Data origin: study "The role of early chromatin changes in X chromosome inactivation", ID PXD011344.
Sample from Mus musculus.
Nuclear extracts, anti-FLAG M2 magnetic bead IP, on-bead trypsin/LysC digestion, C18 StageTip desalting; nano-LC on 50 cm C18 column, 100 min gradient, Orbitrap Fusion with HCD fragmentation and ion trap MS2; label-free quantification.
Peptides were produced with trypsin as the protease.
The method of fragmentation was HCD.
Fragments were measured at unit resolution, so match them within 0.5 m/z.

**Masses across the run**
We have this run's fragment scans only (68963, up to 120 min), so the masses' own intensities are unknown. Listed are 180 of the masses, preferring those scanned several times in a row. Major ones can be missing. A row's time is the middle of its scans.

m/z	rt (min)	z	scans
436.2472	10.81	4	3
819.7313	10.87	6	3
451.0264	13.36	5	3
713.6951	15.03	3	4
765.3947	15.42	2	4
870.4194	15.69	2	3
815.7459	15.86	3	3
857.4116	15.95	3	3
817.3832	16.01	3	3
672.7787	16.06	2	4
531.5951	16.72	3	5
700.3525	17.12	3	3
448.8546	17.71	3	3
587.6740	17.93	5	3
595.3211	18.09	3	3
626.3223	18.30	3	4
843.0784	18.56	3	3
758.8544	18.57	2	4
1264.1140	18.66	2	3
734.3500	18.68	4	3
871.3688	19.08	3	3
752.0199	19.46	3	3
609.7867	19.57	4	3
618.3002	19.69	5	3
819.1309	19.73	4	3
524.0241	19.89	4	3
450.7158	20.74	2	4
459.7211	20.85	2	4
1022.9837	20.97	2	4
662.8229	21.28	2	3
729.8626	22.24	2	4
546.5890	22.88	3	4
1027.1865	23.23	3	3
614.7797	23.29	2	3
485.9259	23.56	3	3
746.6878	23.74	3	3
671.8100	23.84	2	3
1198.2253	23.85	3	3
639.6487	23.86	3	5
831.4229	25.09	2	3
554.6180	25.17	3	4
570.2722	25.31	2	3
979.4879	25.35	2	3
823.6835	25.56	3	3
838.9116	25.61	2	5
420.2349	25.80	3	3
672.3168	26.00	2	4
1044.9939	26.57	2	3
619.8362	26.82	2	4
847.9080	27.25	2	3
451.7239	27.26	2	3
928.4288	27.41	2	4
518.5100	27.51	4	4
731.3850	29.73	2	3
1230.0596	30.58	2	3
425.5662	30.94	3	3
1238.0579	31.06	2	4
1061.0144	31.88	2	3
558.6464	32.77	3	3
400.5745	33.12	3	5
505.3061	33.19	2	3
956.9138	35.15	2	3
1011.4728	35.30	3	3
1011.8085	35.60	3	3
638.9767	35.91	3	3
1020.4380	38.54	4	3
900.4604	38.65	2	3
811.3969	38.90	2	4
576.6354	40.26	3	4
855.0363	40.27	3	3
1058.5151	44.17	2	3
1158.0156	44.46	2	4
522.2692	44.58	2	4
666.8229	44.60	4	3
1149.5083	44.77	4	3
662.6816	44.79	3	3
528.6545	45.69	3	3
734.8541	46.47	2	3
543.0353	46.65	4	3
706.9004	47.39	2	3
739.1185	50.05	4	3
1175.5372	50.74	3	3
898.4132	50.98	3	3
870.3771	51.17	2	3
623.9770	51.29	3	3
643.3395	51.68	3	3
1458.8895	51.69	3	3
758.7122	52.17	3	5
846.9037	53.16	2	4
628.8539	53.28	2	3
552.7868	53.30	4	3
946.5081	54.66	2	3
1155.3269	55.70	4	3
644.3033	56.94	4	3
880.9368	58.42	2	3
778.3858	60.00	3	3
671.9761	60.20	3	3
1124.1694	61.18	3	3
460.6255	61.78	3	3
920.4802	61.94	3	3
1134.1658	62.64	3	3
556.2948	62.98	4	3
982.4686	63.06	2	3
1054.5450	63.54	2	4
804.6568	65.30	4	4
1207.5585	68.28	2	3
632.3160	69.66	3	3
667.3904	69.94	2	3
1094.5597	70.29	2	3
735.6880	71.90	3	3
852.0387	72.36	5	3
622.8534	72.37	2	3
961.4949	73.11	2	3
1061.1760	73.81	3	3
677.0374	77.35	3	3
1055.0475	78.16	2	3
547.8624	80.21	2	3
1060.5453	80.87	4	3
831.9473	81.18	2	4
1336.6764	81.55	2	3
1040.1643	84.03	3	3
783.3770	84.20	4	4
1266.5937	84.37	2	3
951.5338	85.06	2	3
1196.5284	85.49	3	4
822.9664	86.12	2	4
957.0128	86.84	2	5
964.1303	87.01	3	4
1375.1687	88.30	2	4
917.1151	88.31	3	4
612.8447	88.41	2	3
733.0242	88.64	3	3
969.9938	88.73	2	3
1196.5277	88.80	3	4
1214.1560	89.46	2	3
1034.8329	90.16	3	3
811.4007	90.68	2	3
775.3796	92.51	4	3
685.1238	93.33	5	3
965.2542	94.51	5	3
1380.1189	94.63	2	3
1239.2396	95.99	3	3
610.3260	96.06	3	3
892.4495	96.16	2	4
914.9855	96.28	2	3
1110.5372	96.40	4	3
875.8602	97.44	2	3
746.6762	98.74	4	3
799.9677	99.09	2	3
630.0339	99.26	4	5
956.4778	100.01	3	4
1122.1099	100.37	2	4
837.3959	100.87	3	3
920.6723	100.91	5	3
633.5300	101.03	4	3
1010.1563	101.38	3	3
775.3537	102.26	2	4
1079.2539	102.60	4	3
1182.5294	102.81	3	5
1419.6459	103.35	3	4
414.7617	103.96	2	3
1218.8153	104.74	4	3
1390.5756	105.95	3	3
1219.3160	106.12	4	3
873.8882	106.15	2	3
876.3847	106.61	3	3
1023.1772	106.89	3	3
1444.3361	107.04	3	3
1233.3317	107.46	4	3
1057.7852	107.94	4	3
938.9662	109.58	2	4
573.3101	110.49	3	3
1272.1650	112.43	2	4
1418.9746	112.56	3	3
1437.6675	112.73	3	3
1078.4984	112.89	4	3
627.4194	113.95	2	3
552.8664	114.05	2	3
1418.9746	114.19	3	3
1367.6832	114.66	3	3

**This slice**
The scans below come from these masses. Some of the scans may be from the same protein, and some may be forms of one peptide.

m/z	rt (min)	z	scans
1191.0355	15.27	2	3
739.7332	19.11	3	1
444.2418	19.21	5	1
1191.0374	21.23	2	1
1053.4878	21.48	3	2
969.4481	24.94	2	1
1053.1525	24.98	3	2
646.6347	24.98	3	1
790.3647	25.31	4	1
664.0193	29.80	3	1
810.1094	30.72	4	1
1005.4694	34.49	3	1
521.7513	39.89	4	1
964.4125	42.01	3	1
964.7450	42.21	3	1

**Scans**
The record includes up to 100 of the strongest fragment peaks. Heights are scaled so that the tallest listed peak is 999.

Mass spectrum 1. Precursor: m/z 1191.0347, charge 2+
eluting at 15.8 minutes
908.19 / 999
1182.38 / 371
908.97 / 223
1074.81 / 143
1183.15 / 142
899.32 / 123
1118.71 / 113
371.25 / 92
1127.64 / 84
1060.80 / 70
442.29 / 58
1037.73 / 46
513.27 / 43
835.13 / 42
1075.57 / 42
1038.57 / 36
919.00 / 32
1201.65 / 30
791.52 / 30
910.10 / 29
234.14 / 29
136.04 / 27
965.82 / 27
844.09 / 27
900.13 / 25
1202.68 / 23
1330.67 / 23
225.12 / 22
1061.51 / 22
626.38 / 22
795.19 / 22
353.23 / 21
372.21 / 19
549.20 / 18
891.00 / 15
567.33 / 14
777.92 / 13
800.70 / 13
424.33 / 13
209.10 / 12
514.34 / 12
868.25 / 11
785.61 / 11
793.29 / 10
What each peak is: 234.14: y2 | 371.25: y3 | 442.29: y4 | 513.27: y5 | 626.38: y6 | 1038.57: y9 | 1201.65: y10 | 1330.67: y11 | 908.19: y15²⁺ | 1037.73: y18²⁺ | 793.29: b8 | 1074.81: b19²⁺ | 353.23: y3-H2O | 549.20: b6-H2O | 899.32: y15-H2O²⁺ or y15-NH3²⁺ | 1182.38: parent-H2O²⁺ | 136.04: Y immonium | 372.21: y3 iso1 | 514.34: y5 iso1 | 1202.68: y10 iso1
Best candidate: GSYGSDPEEEEYRQQLAAHSK
Estimated confidence: very high, 99%
Other candidates: none
From: Tight junction protein 2 (Tjp2, Q9Z0U1)

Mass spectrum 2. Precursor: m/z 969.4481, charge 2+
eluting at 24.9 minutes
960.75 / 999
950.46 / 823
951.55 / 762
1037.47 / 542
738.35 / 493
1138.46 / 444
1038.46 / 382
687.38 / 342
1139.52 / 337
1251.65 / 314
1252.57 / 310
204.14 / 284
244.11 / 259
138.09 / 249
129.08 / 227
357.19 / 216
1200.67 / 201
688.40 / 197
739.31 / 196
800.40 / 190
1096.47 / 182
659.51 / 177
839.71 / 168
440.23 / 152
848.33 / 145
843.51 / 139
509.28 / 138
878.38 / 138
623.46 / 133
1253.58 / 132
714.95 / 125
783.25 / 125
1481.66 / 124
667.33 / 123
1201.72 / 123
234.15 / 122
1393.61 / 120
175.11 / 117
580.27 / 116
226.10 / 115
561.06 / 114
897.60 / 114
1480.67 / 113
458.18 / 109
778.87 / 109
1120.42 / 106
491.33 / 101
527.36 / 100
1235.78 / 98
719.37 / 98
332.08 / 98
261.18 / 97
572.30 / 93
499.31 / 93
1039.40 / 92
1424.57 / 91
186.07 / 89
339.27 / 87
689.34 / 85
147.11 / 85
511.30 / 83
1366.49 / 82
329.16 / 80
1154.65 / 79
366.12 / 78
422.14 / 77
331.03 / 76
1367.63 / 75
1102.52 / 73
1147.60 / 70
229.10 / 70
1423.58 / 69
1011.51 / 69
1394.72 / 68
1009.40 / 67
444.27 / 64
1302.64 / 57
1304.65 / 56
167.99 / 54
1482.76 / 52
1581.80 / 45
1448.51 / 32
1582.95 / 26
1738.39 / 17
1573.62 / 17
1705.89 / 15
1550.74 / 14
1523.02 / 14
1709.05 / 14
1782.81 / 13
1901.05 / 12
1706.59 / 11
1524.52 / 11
What each peak is: 175.11: y1 | 422.14: y4 | 509.28: y5 | 580.27: y6 | 667.33: y7 | 738.35: y8 | 950.46: y10 | 1037.47: y11 | 1138.46: y12 | 1251.65: y13 | 1366.49: y14 | 1423.58: y15 | 1480.67: y16 | 1581.80: y17 | 244.11: b2 | 357.19: b3 | 458.18: b4 | 572.30: b6 | 687.38: b7 | 800.40: b8 | 1200.67: b12 | 491.33: y5-H2O | 1120.42: y12-H2O | 226.10: b2-H2O | 339.27: b3-H2O | 440.23: b4-H2O | 329.16: a3 | 960.75: parent-H2O²⁺ | 688.40: b7 iso1 | 739.31: y8 iso1 | 1038.46: y11 iso1 | 1139.52: y12 iso1 | 1201.72: b12 iso1 | 1252.57: y13 iso1 | 1367.63: y14 iso1 | 1481.66: y16 iso1 | 1582.95: y17 iso1
Best candidate: KDLTGGDLTSPDASASSCGR
Estimated confidence: very high, 99%
Other candidates: none
From: Neurabin-1 (Ppp1r9a, H3BJD6)

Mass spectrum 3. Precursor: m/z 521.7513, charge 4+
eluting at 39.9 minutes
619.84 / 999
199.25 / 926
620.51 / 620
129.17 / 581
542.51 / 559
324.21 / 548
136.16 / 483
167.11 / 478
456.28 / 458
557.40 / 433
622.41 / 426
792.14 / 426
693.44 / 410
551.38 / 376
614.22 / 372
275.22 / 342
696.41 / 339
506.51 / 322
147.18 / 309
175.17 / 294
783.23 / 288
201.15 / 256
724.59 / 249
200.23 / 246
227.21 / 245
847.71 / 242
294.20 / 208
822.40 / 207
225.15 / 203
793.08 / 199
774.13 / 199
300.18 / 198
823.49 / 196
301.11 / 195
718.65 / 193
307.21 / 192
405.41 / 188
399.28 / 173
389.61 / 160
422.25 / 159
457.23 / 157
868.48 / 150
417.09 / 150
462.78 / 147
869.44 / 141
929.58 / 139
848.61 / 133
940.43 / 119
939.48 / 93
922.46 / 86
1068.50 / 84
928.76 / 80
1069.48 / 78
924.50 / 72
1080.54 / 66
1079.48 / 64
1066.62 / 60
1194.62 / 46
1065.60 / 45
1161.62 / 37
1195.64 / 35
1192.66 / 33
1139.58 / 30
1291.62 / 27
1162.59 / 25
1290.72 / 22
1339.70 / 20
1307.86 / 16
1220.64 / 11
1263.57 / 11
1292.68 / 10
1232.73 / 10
What each peak is: 147.18: y1 | 294.20: y2 | 422.25: y3 | 551.38: y4 | 622.41: y5 | 693.44: y6 | 822.40: y7 | 324.21: b2 | 389.61: b6²⁺ | 696.41: b12²⁺ | 129.17: y1-H2O | 307.21: b2-NH3
Best candidate: WHPDKNLDNAAEAAEQFK
Estimated confidence: very high, 99%
Other candidates: none
From: DnaJ homolog subfamily C member 21 (Dnajc21, E9Q8D0)

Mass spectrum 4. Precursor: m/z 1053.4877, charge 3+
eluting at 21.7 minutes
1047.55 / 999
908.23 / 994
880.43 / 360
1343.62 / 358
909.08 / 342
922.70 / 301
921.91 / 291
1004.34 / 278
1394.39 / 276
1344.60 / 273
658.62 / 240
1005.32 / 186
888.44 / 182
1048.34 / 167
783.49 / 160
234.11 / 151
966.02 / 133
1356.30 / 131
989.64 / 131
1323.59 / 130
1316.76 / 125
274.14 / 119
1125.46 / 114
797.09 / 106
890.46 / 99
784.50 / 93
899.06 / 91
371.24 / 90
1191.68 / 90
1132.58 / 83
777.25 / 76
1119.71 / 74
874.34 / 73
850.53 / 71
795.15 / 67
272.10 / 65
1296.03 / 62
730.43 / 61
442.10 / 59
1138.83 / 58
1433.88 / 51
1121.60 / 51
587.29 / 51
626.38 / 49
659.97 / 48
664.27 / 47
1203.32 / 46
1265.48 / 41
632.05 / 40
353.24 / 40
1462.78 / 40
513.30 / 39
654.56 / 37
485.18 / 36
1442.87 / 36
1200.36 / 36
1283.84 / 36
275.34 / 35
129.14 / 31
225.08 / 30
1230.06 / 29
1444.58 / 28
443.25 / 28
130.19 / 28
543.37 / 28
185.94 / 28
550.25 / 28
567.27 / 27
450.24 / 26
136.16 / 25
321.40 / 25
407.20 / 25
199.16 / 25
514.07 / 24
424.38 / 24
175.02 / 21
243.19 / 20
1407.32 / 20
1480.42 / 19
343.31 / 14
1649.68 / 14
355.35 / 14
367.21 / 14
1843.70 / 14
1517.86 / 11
What each peak is: 234.11: y2 | 371.24: y3 | 513.30: y5 | 626.38: y6 | 730.43: y12²⁺ | 795.15: y13²⁺ | 908.23: y15²⁺ | 880.43: y23³⁺ | 1343.62: b12 | 1138.83: b19²⁺ | 1394.39: b24²⁺ | 1462.78: b25²⁺ | 129.14: y1-H2O | 353.24: y3-H2O | 424.38: y4-H2O | 899.06: y15-H2O²⁺ | 1047.55: parent-H2O³⁺ | 136.16: Y immonium | 1344.60: b12 iso1
Best candidate: LYQDTRGSYGSDPEEEEYRQQLAAHSK selected as M+1
Estimated confidence: low, 40%
Other candidates: LYQDTRGSYGSDPEEEEYRQ[Deamidated]QLAAHSK - very low, 15%; LYQDTRGSYGSDPEEEEYRQQ[Deamidated]LAAHSK - very low, 10%
From: Tight junction protein 2 (Tjp2, Q9Z0U1), if the peptide is right

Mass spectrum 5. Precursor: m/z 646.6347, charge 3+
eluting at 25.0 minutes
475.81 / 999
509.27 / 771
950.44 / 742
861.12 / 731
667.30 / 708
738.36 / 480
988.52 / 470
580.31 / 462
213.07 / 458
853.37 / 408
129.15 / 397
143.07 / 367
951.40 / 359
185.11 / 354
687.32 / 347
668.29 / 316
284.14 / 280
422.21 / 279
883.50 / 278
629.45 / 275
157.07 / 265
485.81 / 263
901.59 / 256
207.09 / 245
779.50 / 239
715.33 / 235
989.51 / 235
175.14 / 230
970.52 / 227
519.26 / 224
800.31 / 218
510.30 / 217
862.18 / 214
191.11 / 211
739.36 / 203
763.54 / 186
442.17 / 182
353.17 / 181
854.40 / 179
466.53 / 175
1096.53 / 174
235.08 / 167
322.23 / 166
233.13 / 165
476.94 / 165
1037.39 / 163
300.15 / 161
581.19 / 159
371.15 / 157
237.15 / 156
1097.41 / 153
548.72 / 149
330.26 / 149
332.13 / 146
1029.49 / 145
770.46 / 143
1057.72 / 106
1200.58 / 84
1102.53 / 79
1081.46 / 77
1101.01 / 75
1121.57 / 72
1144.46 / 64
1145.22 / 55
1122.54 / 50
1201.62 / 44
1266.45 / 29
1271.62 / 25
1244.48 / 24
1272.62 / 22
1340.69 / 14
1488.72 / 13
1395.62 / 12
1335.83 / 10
Same neutral mass as scan 2, in a different charge state and at about the same time. The peaks in common include scan 2's y1, y4, y5, y6, y7, y8, y10 and y11.
What each peak is: 175.14: y1 | 422.21: y4 | 509.27: y5 | 580.31: y6 | 667.30: y7 | 738.36: y8 | 853.37: y9 | 950.44: y10 | 475.81: y10²⁺ | 1037.39: y11 | 519.26: y11²⁺ | 687.32: b7 | 800.31: b8 | 901.59: b9 | 988.52: b10 | 1200.58: b12 | 1271.62: b13 | 715.33: b15²⁺ | 157.07: y1-H2O | 1121.57: y12-NH3 | 883.50: b9-H2O | 970.52: b10-H2O | 485.81: b10-H2O²⁺ | 1340.69: b14-H2O | 510.30: y5 iso1 | 581.19: y6 iso1 | 668.29: y7 iso1 | 739.36: y8 iso1 | 854.40: y9 iso1 | 951.40: y10 iso1 | 989.51: b10 iso1 | 1122.54: y12-NH3 iso1 | 1201.62: b12 iso1 | 1272.62: b13 iso1
Best candidate: KDLTGGDLTSPDASASSCGR
Estimated confidence: very high, 99%
Other candidates: none
From: Neurabin-1 (Ppp1r9a, H3BJD6)

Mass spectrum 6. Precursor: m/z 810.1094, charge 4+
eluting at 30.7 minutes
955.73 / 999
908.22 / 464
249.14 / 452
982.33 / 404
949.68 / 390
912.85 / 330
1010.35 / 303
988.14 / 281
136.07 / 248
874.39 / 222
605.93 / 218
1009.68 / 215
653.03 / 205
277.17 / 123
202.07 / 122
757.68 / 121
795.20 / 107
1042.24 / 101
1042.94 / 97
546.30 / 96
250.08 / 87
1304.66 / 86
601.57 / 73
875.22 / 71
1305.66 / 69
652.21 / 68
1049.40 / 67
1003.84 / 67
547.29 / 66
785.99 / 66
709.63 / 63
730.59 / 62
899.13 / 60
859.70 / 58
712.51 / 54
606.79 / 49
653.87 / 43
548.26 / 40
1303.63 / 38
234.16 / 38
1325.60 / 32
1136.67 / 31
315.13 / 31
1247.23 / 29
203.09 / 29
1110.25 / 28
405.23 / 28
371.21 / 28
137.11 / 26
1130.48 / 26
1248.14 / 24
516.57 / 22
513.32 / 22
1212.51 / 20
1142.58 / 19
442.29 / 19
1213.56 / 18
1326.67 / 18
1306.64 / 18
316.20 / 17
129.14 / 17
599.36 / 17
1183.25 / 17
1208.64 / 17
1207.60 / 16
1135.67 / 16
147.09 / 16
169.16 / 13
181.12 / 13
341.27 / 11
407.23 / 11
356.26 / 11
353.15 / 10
What each peak is: 234.16: y2 | 371.21: y3 | 513.32: y5 | 601.57: y10²⁺ | 730.59: y12²⁺ | 795.20: y13²⁺ | 859.70: y14²⁺ | 908.22: y15²⁺ | 988.14: y25³⁺ | 1042.24: y26³⁺ | 277.17: b2 | 405.23: b3 | 899.13: y15-H2O²⁺ | 874.39: y23-H3PO4³⁺ | 912.85: y24-H3PO4³⁺ | 1325.60: b12-H3PO4 | 249.14: a2 | 605.93: b11-H3PO4²⁺ or y15³⁺ | 1010.35: b17-H2O²⁺ or b17-NH3²⁺ | 136.07: Y immonium | 1326.67: b12-H3PO4 iso1
Best candidate: LYQDTRGS[Phospho]YGSDPEEEEYRQQLAAHSK
Estimated confidence: very low, 35%
Other candidates: LYQDTRGSYGS[Phospho]DPEEEEYRQQLAAHSK - very low, 35%; LYQDTRGSY[Phospho]GSDPEEEEYRQQLAAHSK - very low, 15%; LYQDT[Phospho]RGSYGSDPEEEEYRQQLAAHSK - very low, 10%
From: Tight junction protein 2 (Tjp2, Q9Z0U1)

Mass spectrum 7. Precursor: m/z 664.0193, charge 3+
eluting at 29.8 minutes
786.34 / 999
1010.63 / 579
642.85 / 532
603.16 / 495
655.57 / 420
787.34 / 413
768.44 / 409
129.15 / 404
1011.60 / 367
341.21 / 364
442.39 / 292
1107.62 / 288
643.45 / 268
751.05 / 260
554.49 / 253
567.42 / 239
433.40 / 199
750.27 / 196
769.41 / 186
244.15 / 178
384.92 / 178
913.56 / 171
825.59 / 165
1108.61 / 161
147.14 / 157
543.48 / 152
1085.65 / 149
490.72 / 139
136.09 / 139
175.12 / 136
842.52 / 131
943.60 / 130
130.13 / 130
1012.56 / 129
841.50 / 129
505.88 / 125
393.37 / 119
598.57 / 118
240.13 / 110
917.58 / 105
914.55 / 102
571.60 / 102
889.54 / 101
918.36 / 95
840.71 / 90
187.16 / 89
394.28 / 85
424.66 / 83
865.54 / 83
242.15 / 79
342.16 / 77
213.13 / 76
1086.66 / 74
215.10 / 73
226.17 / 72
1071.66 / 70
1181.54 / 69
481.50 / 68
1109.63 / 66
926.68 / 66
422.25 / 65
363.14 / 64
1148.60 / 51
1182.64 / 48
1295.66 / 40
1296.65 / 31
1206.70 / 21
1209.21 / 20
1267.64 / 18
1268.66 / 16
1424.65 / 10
What each peak is: 147.14: y1 | 341.21: y3 | 567.42: y5 | 842.52: y7 | 913.56: y8 | 1010.63: y9 | 505.88: y9²⁺ | 1107.62: y10 | 554.49: y10²⁺ | 603.16: y11²⁺ | 786.34: b7 | 442.39: b8²⁺ | 490.72: b9²⁺ | 1148.60: b11 | 1295.66: b12 | 825.59: b15²⁺ | 129.15: y1-H2O | 768.44: b7-H2O | 244.15: y2 or b2 | 787.34: b7 iso1 | 914.55: y8 iso1 | 1011.60: y9 iso1 | 1108.61: y10 iso1 | 1296.65: b12 iso1
Best candidate: DQLRDASPPPAFKPEPPK
Estimated confidence: very high, 99%
Other candidates: none
From: Tight junction protein 2 (Tjp2, Q9Z0U1)

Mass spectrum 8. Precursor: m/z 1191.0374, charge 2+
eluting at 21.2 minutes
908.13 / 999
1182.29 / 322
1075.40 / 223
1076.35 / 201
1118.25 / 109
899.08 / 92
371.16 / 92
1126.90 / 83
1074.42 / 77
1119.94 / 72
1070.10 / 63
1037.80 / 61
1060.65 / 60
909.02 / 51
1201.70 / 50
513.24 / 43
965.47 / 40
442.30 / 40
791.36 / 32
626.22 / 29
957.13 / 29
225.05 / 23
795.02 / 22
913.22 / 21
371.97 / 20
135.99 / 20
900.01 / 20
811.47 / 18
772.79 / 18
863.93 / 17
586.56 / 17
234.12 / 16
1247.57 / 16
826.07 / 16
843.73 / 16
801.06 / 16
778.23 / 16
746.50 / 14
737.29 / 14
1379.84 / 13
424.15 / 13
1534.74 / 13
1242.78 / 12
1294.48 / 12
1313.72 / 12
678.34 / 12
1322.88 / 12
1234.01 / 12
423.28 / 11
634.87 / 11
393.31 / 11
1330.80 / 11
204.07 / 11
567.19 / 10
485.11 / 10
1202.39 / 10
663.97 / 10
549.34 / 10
Same precursor as scan 1, but 5 min later. Recurring here: that scan's b19²⁺, y3, y4, y5, y6, y10, y15²⁺ and y18²⁺.
What each peak is: 371.16: y3 | 442.30: y4 | 513.24: y5 | 626.22: y6 | 1201.70: y10 | 795.02: y13²⁺ | 908.13: y15²⁺ | 965.47: y16²⁺ | 1037.80: y18²⁺ | 1074.42: b19²⁺ | 1118.25: b20²⁺ | 899.08: y15-H2O²⁺ | 1182.29: parent-H2O²⁺ | 135.99: Y immonium | 371.97: y3 iso1
Best candidate: GSYGSDPEEEEYRQQLAAHSK
Estimated confidence: very high, 99%
Other candidates: none
From: Tight junction protein 2 (Tjp2, Q9Z0U1)

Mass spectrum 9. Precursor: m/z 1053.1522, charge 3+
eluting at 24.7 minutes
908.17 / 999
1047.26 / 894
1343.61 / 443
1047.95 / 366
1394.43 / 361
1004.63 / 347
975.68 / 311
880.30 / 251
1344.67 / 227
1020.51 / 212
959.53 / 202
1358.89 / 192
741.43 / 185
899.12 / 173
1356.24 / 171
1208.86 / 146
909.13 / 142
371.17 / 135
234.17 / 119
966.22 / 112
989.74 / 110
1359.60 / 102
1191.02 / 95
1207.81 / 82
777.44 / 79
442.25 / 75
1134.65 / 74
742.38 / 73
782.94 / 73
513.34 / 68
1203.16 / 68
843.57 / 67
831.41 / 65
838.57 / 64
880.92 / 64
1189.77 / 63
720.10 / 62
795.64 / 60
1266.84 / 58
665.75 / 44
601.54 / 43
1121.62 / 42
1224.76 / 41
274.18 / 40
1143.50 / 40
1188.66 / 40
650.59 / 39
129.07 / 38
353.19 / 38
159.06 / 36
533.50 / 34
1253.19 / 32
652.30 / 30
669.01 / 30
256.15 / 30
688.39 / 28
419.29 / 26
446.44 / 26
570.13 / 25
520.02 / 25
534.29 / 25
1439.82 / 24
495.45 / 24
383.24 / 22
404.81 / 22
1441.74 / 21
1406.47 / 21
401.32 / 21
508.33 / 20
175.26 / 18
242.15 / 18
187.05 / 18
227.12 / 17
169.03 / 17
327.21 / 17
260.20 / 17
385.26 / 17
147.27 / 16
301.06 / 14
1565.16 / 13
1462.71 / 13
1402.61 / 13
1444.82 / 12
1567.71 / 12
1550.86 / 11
Against scan 8, the neutral mass is about 776.37 Da heavier. The peaks in common include that scan's y3, y4, y5 and y15²⁺.
What each peak is: 234.17: y2 | 371.17: y3 | 442.25: y4 | 513.34: y5 | 601.54: y10²⁺ | 908.17: y15²⁺ | 1191.02: y21²⁺ | 880.30: y23³⁺ | 777.44: b6 | 1343.61: b12 | 1266.84: b21²⁺ | 1358.89: b23²⁺ | 1394.43: b24²⁺ | 975.68: b25³⁺ | 1004.63: b26³⁺ | 129.07: y1-H2O | 353.19: y3-H2O | 1020.51: y9-H2O | 899.12: y15-H2O²⁺ | 1047.26: parent-H2O³⁺ | 1344.67: b12 iso1
Best candidate: LYQDTRGSYGSDPEEEEYRQQLAAHSK
Estimated confidence: high, 90%
Other candidates: none
From: Tight junction protein 2 (Tjp2, Q9Z0U1)

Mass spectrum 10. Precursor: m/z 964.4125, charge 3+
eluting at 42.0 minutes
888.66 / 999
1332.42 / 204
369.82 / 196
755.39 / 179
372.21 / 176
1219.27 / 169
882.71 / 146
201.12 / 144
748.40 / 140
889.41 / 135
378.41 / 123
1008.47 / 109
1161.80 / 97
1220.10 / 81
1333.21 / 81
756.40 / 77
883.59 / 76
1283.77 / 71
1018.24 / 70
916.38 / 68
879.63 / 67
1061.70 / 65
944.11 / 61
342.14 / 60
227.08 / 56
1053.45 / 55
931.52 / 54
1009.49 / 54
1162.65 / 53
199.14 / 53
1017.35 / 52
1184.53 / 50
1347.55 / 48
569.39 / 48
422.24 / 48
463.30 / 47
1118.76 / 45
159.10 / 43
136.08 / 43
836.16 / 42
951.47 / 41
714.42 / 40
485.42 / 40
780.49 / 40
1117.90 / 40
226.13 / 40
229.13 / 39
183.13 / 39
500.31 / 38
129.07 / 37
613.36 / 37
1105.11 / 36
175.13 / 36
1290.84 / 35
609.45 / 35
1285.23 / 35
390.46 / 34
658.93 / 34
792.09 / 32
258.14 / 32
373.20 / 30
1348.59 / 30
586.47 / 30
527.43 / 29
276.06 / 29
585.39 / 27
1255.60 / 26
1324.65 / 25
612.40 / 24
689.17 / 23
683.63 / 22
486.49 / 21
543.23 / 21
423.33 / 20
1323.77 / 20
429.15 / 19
What each peak is: 175.13: y1 | 916.38: y7 | 1053.45: y8 | 1184.53: y9 | 1347.55: y10 | 836.16: y13²⁺ | 879.63: y14²⁺ | 944.11: y15²⁺ | 1161.80: y19²⁺ | 1283.77: y21²⁺ | 1332.42: y22²⁺ | 888.66: y22³⁺ | 229.13: b2 | 1008.47: y16-H2O²⁺ | 201.12: a2 | 882.71: y22-H2O³⁺ or y22-NH3³⁺ | 1219.27: y20²⁺ or b21-H2O²⁺ | 136.08: Y immonium | 1348.59: y10 iso1
Best candidate: EVPEDSNSFESSHVYMHSDYNVYR
Estimated confidence: very high, 99%
Other candidates: none
From: Neurabin-1 (Ppp1r9a, H3BJD6)

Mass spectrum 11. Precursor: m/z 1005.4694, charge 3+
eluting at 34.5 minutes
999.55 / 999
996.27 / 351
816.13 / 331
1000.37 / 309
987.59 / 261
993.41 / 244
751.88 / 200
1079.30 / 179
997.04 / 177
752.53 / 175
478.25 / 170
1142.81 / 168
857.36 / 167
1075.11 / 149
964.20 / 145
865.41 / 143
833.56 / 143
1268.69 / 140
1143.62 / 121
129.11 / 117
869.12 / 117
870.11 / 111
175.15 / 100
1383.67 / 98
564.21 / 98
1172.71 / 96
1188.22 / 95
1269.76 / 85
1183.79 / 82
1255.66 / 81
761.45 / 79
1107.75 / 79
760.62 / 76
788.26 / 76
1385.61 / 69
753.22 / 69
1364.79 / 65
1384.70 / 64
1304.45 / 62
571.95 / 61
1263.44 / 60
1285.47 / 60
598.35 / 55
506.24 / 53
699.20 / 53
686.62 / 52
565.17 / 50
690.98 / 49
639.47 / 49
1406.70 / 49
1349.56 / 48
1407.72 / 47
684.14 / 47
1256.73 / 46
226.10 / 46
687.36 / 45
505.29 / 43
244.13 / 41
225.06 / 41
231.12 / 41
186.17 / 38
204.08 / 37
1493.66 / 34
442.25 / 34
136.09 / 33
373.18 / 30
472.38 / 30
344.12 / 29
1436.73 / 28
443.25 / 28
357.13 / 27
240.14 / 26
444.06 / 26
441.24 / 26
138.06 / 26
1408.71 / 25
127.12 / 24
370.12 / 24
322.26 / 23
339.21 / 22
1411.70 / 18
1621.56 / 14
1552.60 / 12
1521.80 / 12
What each peak is: 175.15: y1 | 478.25: y4 | 865.41: y8 | 1349.56: y13 | 1406.70: y14 | 1493.66: y15 | 816.13: y16²⁺ | 1079.30: y20²⁺ | 225.06: b2 | 857.36: b7 | 571.95: b9²⁺ | 1255.66: b10 | 1383.67: b11 | 1075.11: b19²⁺ | 1268.69: b23²⁺ | 999.55: parent-H2O³⁺ | 1256.73: b10 iso1 | 1384.70: b11 iso1 | 1407.72: y14 iso1
Best candidate: SHRTEMDWVLKHSGPNSADSANDGFVR selected as M+1
Estimated confidence: low, 40%
Other candidates: none
From: Heterogeneous nuclear ribonucleoprotein F (Hnrnpf, Q9Z2X1), if the peptide is right

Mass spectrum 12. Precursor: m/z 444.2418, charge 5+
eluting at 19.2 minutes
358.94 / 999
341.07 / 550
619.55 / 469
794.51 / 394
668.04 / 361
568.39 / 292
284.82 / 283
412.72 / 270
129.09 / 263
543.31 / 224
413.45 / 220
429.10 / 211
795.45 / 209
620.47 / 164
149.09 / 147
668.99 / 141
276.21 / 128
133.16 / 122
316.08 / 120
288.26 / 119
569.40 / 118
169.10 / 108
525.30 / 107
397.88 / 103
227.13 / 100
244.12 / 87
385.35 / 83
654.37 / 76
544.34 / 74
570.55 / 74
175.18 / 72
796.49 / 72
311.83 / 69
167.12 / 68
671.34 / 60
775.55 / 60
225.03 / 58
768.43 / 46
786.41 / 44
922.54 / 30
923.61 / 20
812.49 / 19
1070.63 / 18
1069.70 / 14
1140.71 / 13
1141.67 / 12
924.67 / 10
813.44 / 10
Compared with scan 7, this peptide measures about 227.14 Da heavier. The peaks in common include that scan's b7. Moved by the same mass, divided by the ion's charge: scan 7's y3 to 568.39 (y5 here), y5 to 794.51 (y7 here), y7 to 1069.70 (y9 here), y8 to 1140.71 (y10 here), y9²⁺ to 619.55 (y11²⁺ here).
What each peak is: 175.18: y1 | 568.39: y5 | 284.82: y5²⁺ | 794.51: y7 | 397.88: y7²⁺ | 1069.70: y9 | 1140.71: y10 | 619.55: y11²⁺ | 413.45: y11³⁺ | 668.04: y12²⁺ | 244.12: b2 | 786.41: b7 | 227.13: b2-NH3 | 768.43: b7-H2O | 671.34: a6 | 569.40: y5 iso1
Best candidate: DQLRDASPPPAFKPEPPKAR
Estimated confidence: very high, 99%
Other candidates: none
From: Tight junction protein 2 (Tjp2, Q9Z0U1)

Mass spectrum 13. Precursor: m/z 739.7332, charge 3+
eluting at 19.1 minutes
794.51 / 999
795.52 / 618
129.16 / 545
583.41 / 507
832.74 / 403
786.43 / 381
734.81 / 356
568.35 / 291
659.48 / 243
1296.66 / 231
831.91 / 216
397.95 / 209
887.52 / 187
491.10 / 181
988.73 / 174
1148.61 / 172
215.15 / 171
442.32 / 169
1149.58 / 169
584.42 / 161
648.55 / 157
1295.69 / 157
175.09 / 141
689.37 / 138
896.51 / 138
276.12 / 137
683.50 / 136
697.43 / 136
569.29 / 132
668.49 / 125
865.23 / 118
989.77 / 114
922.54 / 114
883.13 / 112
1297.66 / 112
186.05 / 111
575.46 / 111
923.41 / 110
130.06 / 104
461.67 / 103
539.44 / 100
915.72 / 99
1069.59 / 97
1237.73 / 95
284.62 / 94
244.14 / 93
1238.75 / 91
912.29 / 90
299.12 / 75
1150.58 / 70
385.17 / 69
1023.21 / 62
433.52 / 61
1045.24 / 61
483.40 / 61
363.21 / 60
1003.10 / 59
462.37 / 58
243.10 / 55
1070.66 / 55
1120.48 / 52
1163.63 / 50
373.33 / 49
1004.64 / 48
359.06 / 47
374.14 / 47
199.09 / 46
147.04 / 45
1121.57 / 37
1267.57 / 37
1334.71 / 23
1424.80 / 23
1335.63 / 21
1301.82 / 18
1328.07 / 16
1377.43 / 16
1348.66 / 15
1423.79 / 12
The same neutral mass as scan 12, at another charge and at about the same time. Recurring here: scan 12's b2, b7, y1, y5, y5²⁺, y7, y7²⁺ and y9.
What each peak is: 175.09: y1 | 568.35: y5 | 284.62: y5²⁺ | 697.43: y6 | 794.51: y7 | 397.95: y7²⁺ | 922.54: y8 | 1069.59: y9 | 1237.73: y11 | 1334.71: y12 | 244.14: b2 | 786.43: b7 | 442.32: b8²⁺ | 491.10: b9²⁺ | 539.44: b10²⁺ | 1148.61: b11 | 1295.69: b12 | 648.55: b12²⁺ | 1423.79: b13 | 583.41: b16³⁺ | 569.29: y5 iso1 | 1070.66: y9 iso1 | 1238.75: y11 iso1 | 1335.63: y12 iso1
Best candidate: DQLRDASPPPAFKPEPPKAR
Estimated confidence: very high, 99%
Other candidates: none
From: Tight junction protein 2 (Tjp2, Q9Z0U1)

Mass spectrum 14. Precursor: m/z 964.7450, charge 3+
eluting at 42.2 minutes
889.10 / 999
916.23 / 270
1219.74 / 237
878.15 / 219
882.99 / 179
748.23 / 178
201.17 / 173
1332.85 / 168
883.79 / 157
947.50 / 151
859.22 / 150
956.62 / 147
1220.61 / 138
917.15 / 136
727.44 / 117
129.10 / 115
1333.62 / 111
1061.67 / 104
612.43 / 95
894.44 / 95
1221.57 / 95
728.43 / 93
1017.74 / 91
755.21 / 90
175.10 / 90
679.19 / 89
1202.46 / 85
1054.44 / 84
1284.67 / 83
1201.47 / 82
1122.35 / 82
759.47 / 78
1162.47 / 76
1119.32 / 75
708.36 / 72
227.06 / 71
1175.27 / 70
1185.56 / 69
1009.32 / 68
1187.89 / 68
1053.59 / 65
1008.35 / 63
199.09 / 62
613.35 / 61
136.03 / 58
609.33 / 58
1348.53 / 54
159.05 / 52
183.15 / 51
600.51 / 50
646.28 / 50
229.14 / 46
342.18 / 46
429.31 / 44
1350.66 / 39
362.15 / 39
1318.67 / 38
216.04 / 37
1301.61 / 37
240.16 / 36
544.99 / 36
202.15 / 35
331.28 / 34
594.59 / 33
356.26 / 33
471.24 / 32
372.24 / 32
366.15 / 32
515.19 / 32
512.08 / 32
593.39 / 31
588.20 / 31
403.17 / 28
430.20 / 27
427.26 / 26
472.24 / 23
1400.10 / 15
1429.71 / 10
Relative to scan 10, this peptide measures about 1.00 Da heavier. Shared peaks include scan 10's b2, y1, y22²⁺ and y22³⁺.
What each peak is: 175.10: y1 | 1054.44: y8 | 1185.56: y9 | 593.39: y9²⁺ | 1348.53: y10 | 1017.74: y16²⁺ | 679.19: y16³⁺ | 1061.67: y17²⁺ | 1332.85: y22²⁺ | 889.10: y22³⁺ | 229.14: b2 | 201.17: a2 | 1219.74: y20²⁺ or b21-H2O²⁺ | 136.03: Y immonium
Best candidate: EVPEDSNSFESSHVYMHSDYN[Deamidated]VYR
Estimated confidence: moderate, 70%
Other candidates: none
From: Neurabin-1 (Ppp1r9a, H3BJD6), if the peptide is right

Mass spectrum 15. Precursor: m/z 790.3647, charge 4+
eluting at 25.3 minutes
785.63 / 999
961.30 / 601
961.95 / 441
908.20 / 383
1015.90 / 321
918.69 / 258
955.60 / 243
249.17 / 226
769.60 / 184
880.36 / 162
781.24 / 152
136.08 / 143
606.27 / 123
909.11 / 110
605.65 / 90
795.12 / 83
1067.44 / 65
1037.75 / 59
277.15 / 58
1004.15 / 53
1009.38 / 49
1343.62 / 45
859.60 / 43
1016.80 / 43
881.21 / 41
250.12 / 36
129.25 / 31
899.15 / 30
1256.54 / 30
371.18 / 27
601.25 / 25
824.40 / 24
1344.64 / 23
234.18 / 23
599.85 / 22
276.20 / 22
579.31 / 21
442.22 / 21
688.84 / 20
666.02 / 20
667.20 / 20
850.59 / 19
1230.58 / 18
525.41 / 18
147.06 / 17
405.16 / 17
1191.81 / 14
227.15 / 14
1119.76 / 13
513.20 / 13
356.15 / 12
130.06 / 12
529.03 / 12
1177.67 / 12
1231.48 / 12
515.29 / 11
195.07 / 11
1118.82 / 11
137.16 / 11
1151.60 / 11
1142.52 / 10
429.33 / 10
What each peak is: 234.18: y2 | 371.18: y3 | 442.22: y4 | 601.25: y10²⁺ | 795.12: y13²⁺ | 859.60: y14²⁺ | 908.20: y15²⁺ | 605.65: y15³⁺ | 1009.38: y17²⁺ | 1037.75: y18²⁺ | 880.36: y23³⁺ | 918.69: y24³⁺ | 961.30: y25³⁺ | 1015.90: y26³⁺ | 277.15: b2 | 785.63: b14²⁺ | 129.25: y1-H2O | 899.15: y15-H2O²⁺ | 769.60: y20-H2O³⁺ | 955.60: y25-H2O³⁺ | 1067.44: b9-H2O | 249.17: a2 | 136.08: Y immonium
Best candidate: LYQDTR[Deamidated]GSYGSDPEEEEYRQQLAAHSK
Estimated confidence: low, 40%
Other candidates: LYQDTRGSYGSDPEEEEYRQQLAAHSK selected as M+1 - very low, 15%; LYQ[Deamidated]DTRGSYGSDPEEEEYRQQLAAHSK - very low, 10%; LYQDTRGSYGSDPEEEEYRQ[Deamidated]QLAAHSK - very low, 5%
From: Tight junction protein 2 (Tjp2, Q9Z0U1), if the peptide is right

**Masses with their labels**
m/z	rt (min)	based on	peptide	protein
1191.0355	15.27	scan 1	GSYGSDPEEEEYRQQLAAHSK	Tjp2
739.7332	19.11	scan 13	DQLRDASPPPAFKPEPPKAR	Tjp2
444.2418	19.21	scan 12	DQLRDASPPPAFKPEPPKAR	Tjp2
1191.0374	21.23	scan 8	GSYGSDPEEEEYRQQLAAHSK	Tjp2
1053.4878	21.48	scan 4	LYQDTRGSYGSDPEEEEYRQQLAAHSK selected as M+1 (only a guess)	Tjp2, if the peptide is right
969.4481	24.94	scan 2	KDLTGGDLTSPDASASSCGR	Ppp1r9a
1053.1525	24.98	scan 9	LYQDTRGSYGSDPEEEEYRQQLAAHSK	Tjp2
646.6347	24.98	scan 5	KDLTGGDLTSPDASASSCGR	Ppp1r9a
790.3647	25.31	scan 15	LYQDTR[Deamidated]GSYGSDPEEEEYRQQLAAHSK (only a guess)	Tjp2, if the peptide is right
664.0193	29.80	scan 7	DQLRDASPPPAFKPEPPK	Tjp2
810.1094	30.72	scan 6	LYQDTRGS[Phospho]YGSDPEEEEYRQQLAAHSK (site uncertain)	Tjp2
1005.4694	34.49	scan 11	SHRTEMDWVLKHSGPNSADSANDGFVR selected as M+1 (only a guess)	Hnrnpf, if the peptide is right
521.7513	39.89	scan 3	WHPDKNLDNAAEAAEQFK	Dnajc21
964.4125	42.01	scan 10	EVPEDSNSFESSHVYMHSDYNVYR	Ppp1r9a
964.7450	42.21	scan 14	EVPEDSNSFESSHVYMHSDYN[Deamidated]VYR (uncertain)	Ppp1r9a, if the peptide is right

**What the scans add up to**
- Scans 1, 6, 7, 8, 9, 12 and 13: 4 peptides of Tight junction protein 2 (Tjp2, Q9Z0U1). These scans cover residues 962-981 and 1126-1152 of its 1167 residues. Scans 4 and 15 may belong here too.
- Scans 2, 5 and 10: 2 peptides of Neurabin-1 (Ppp1r9a, H3BJD6). These scans cover residues 363-406 of its 1292 residues. Scan 14 may belong here too.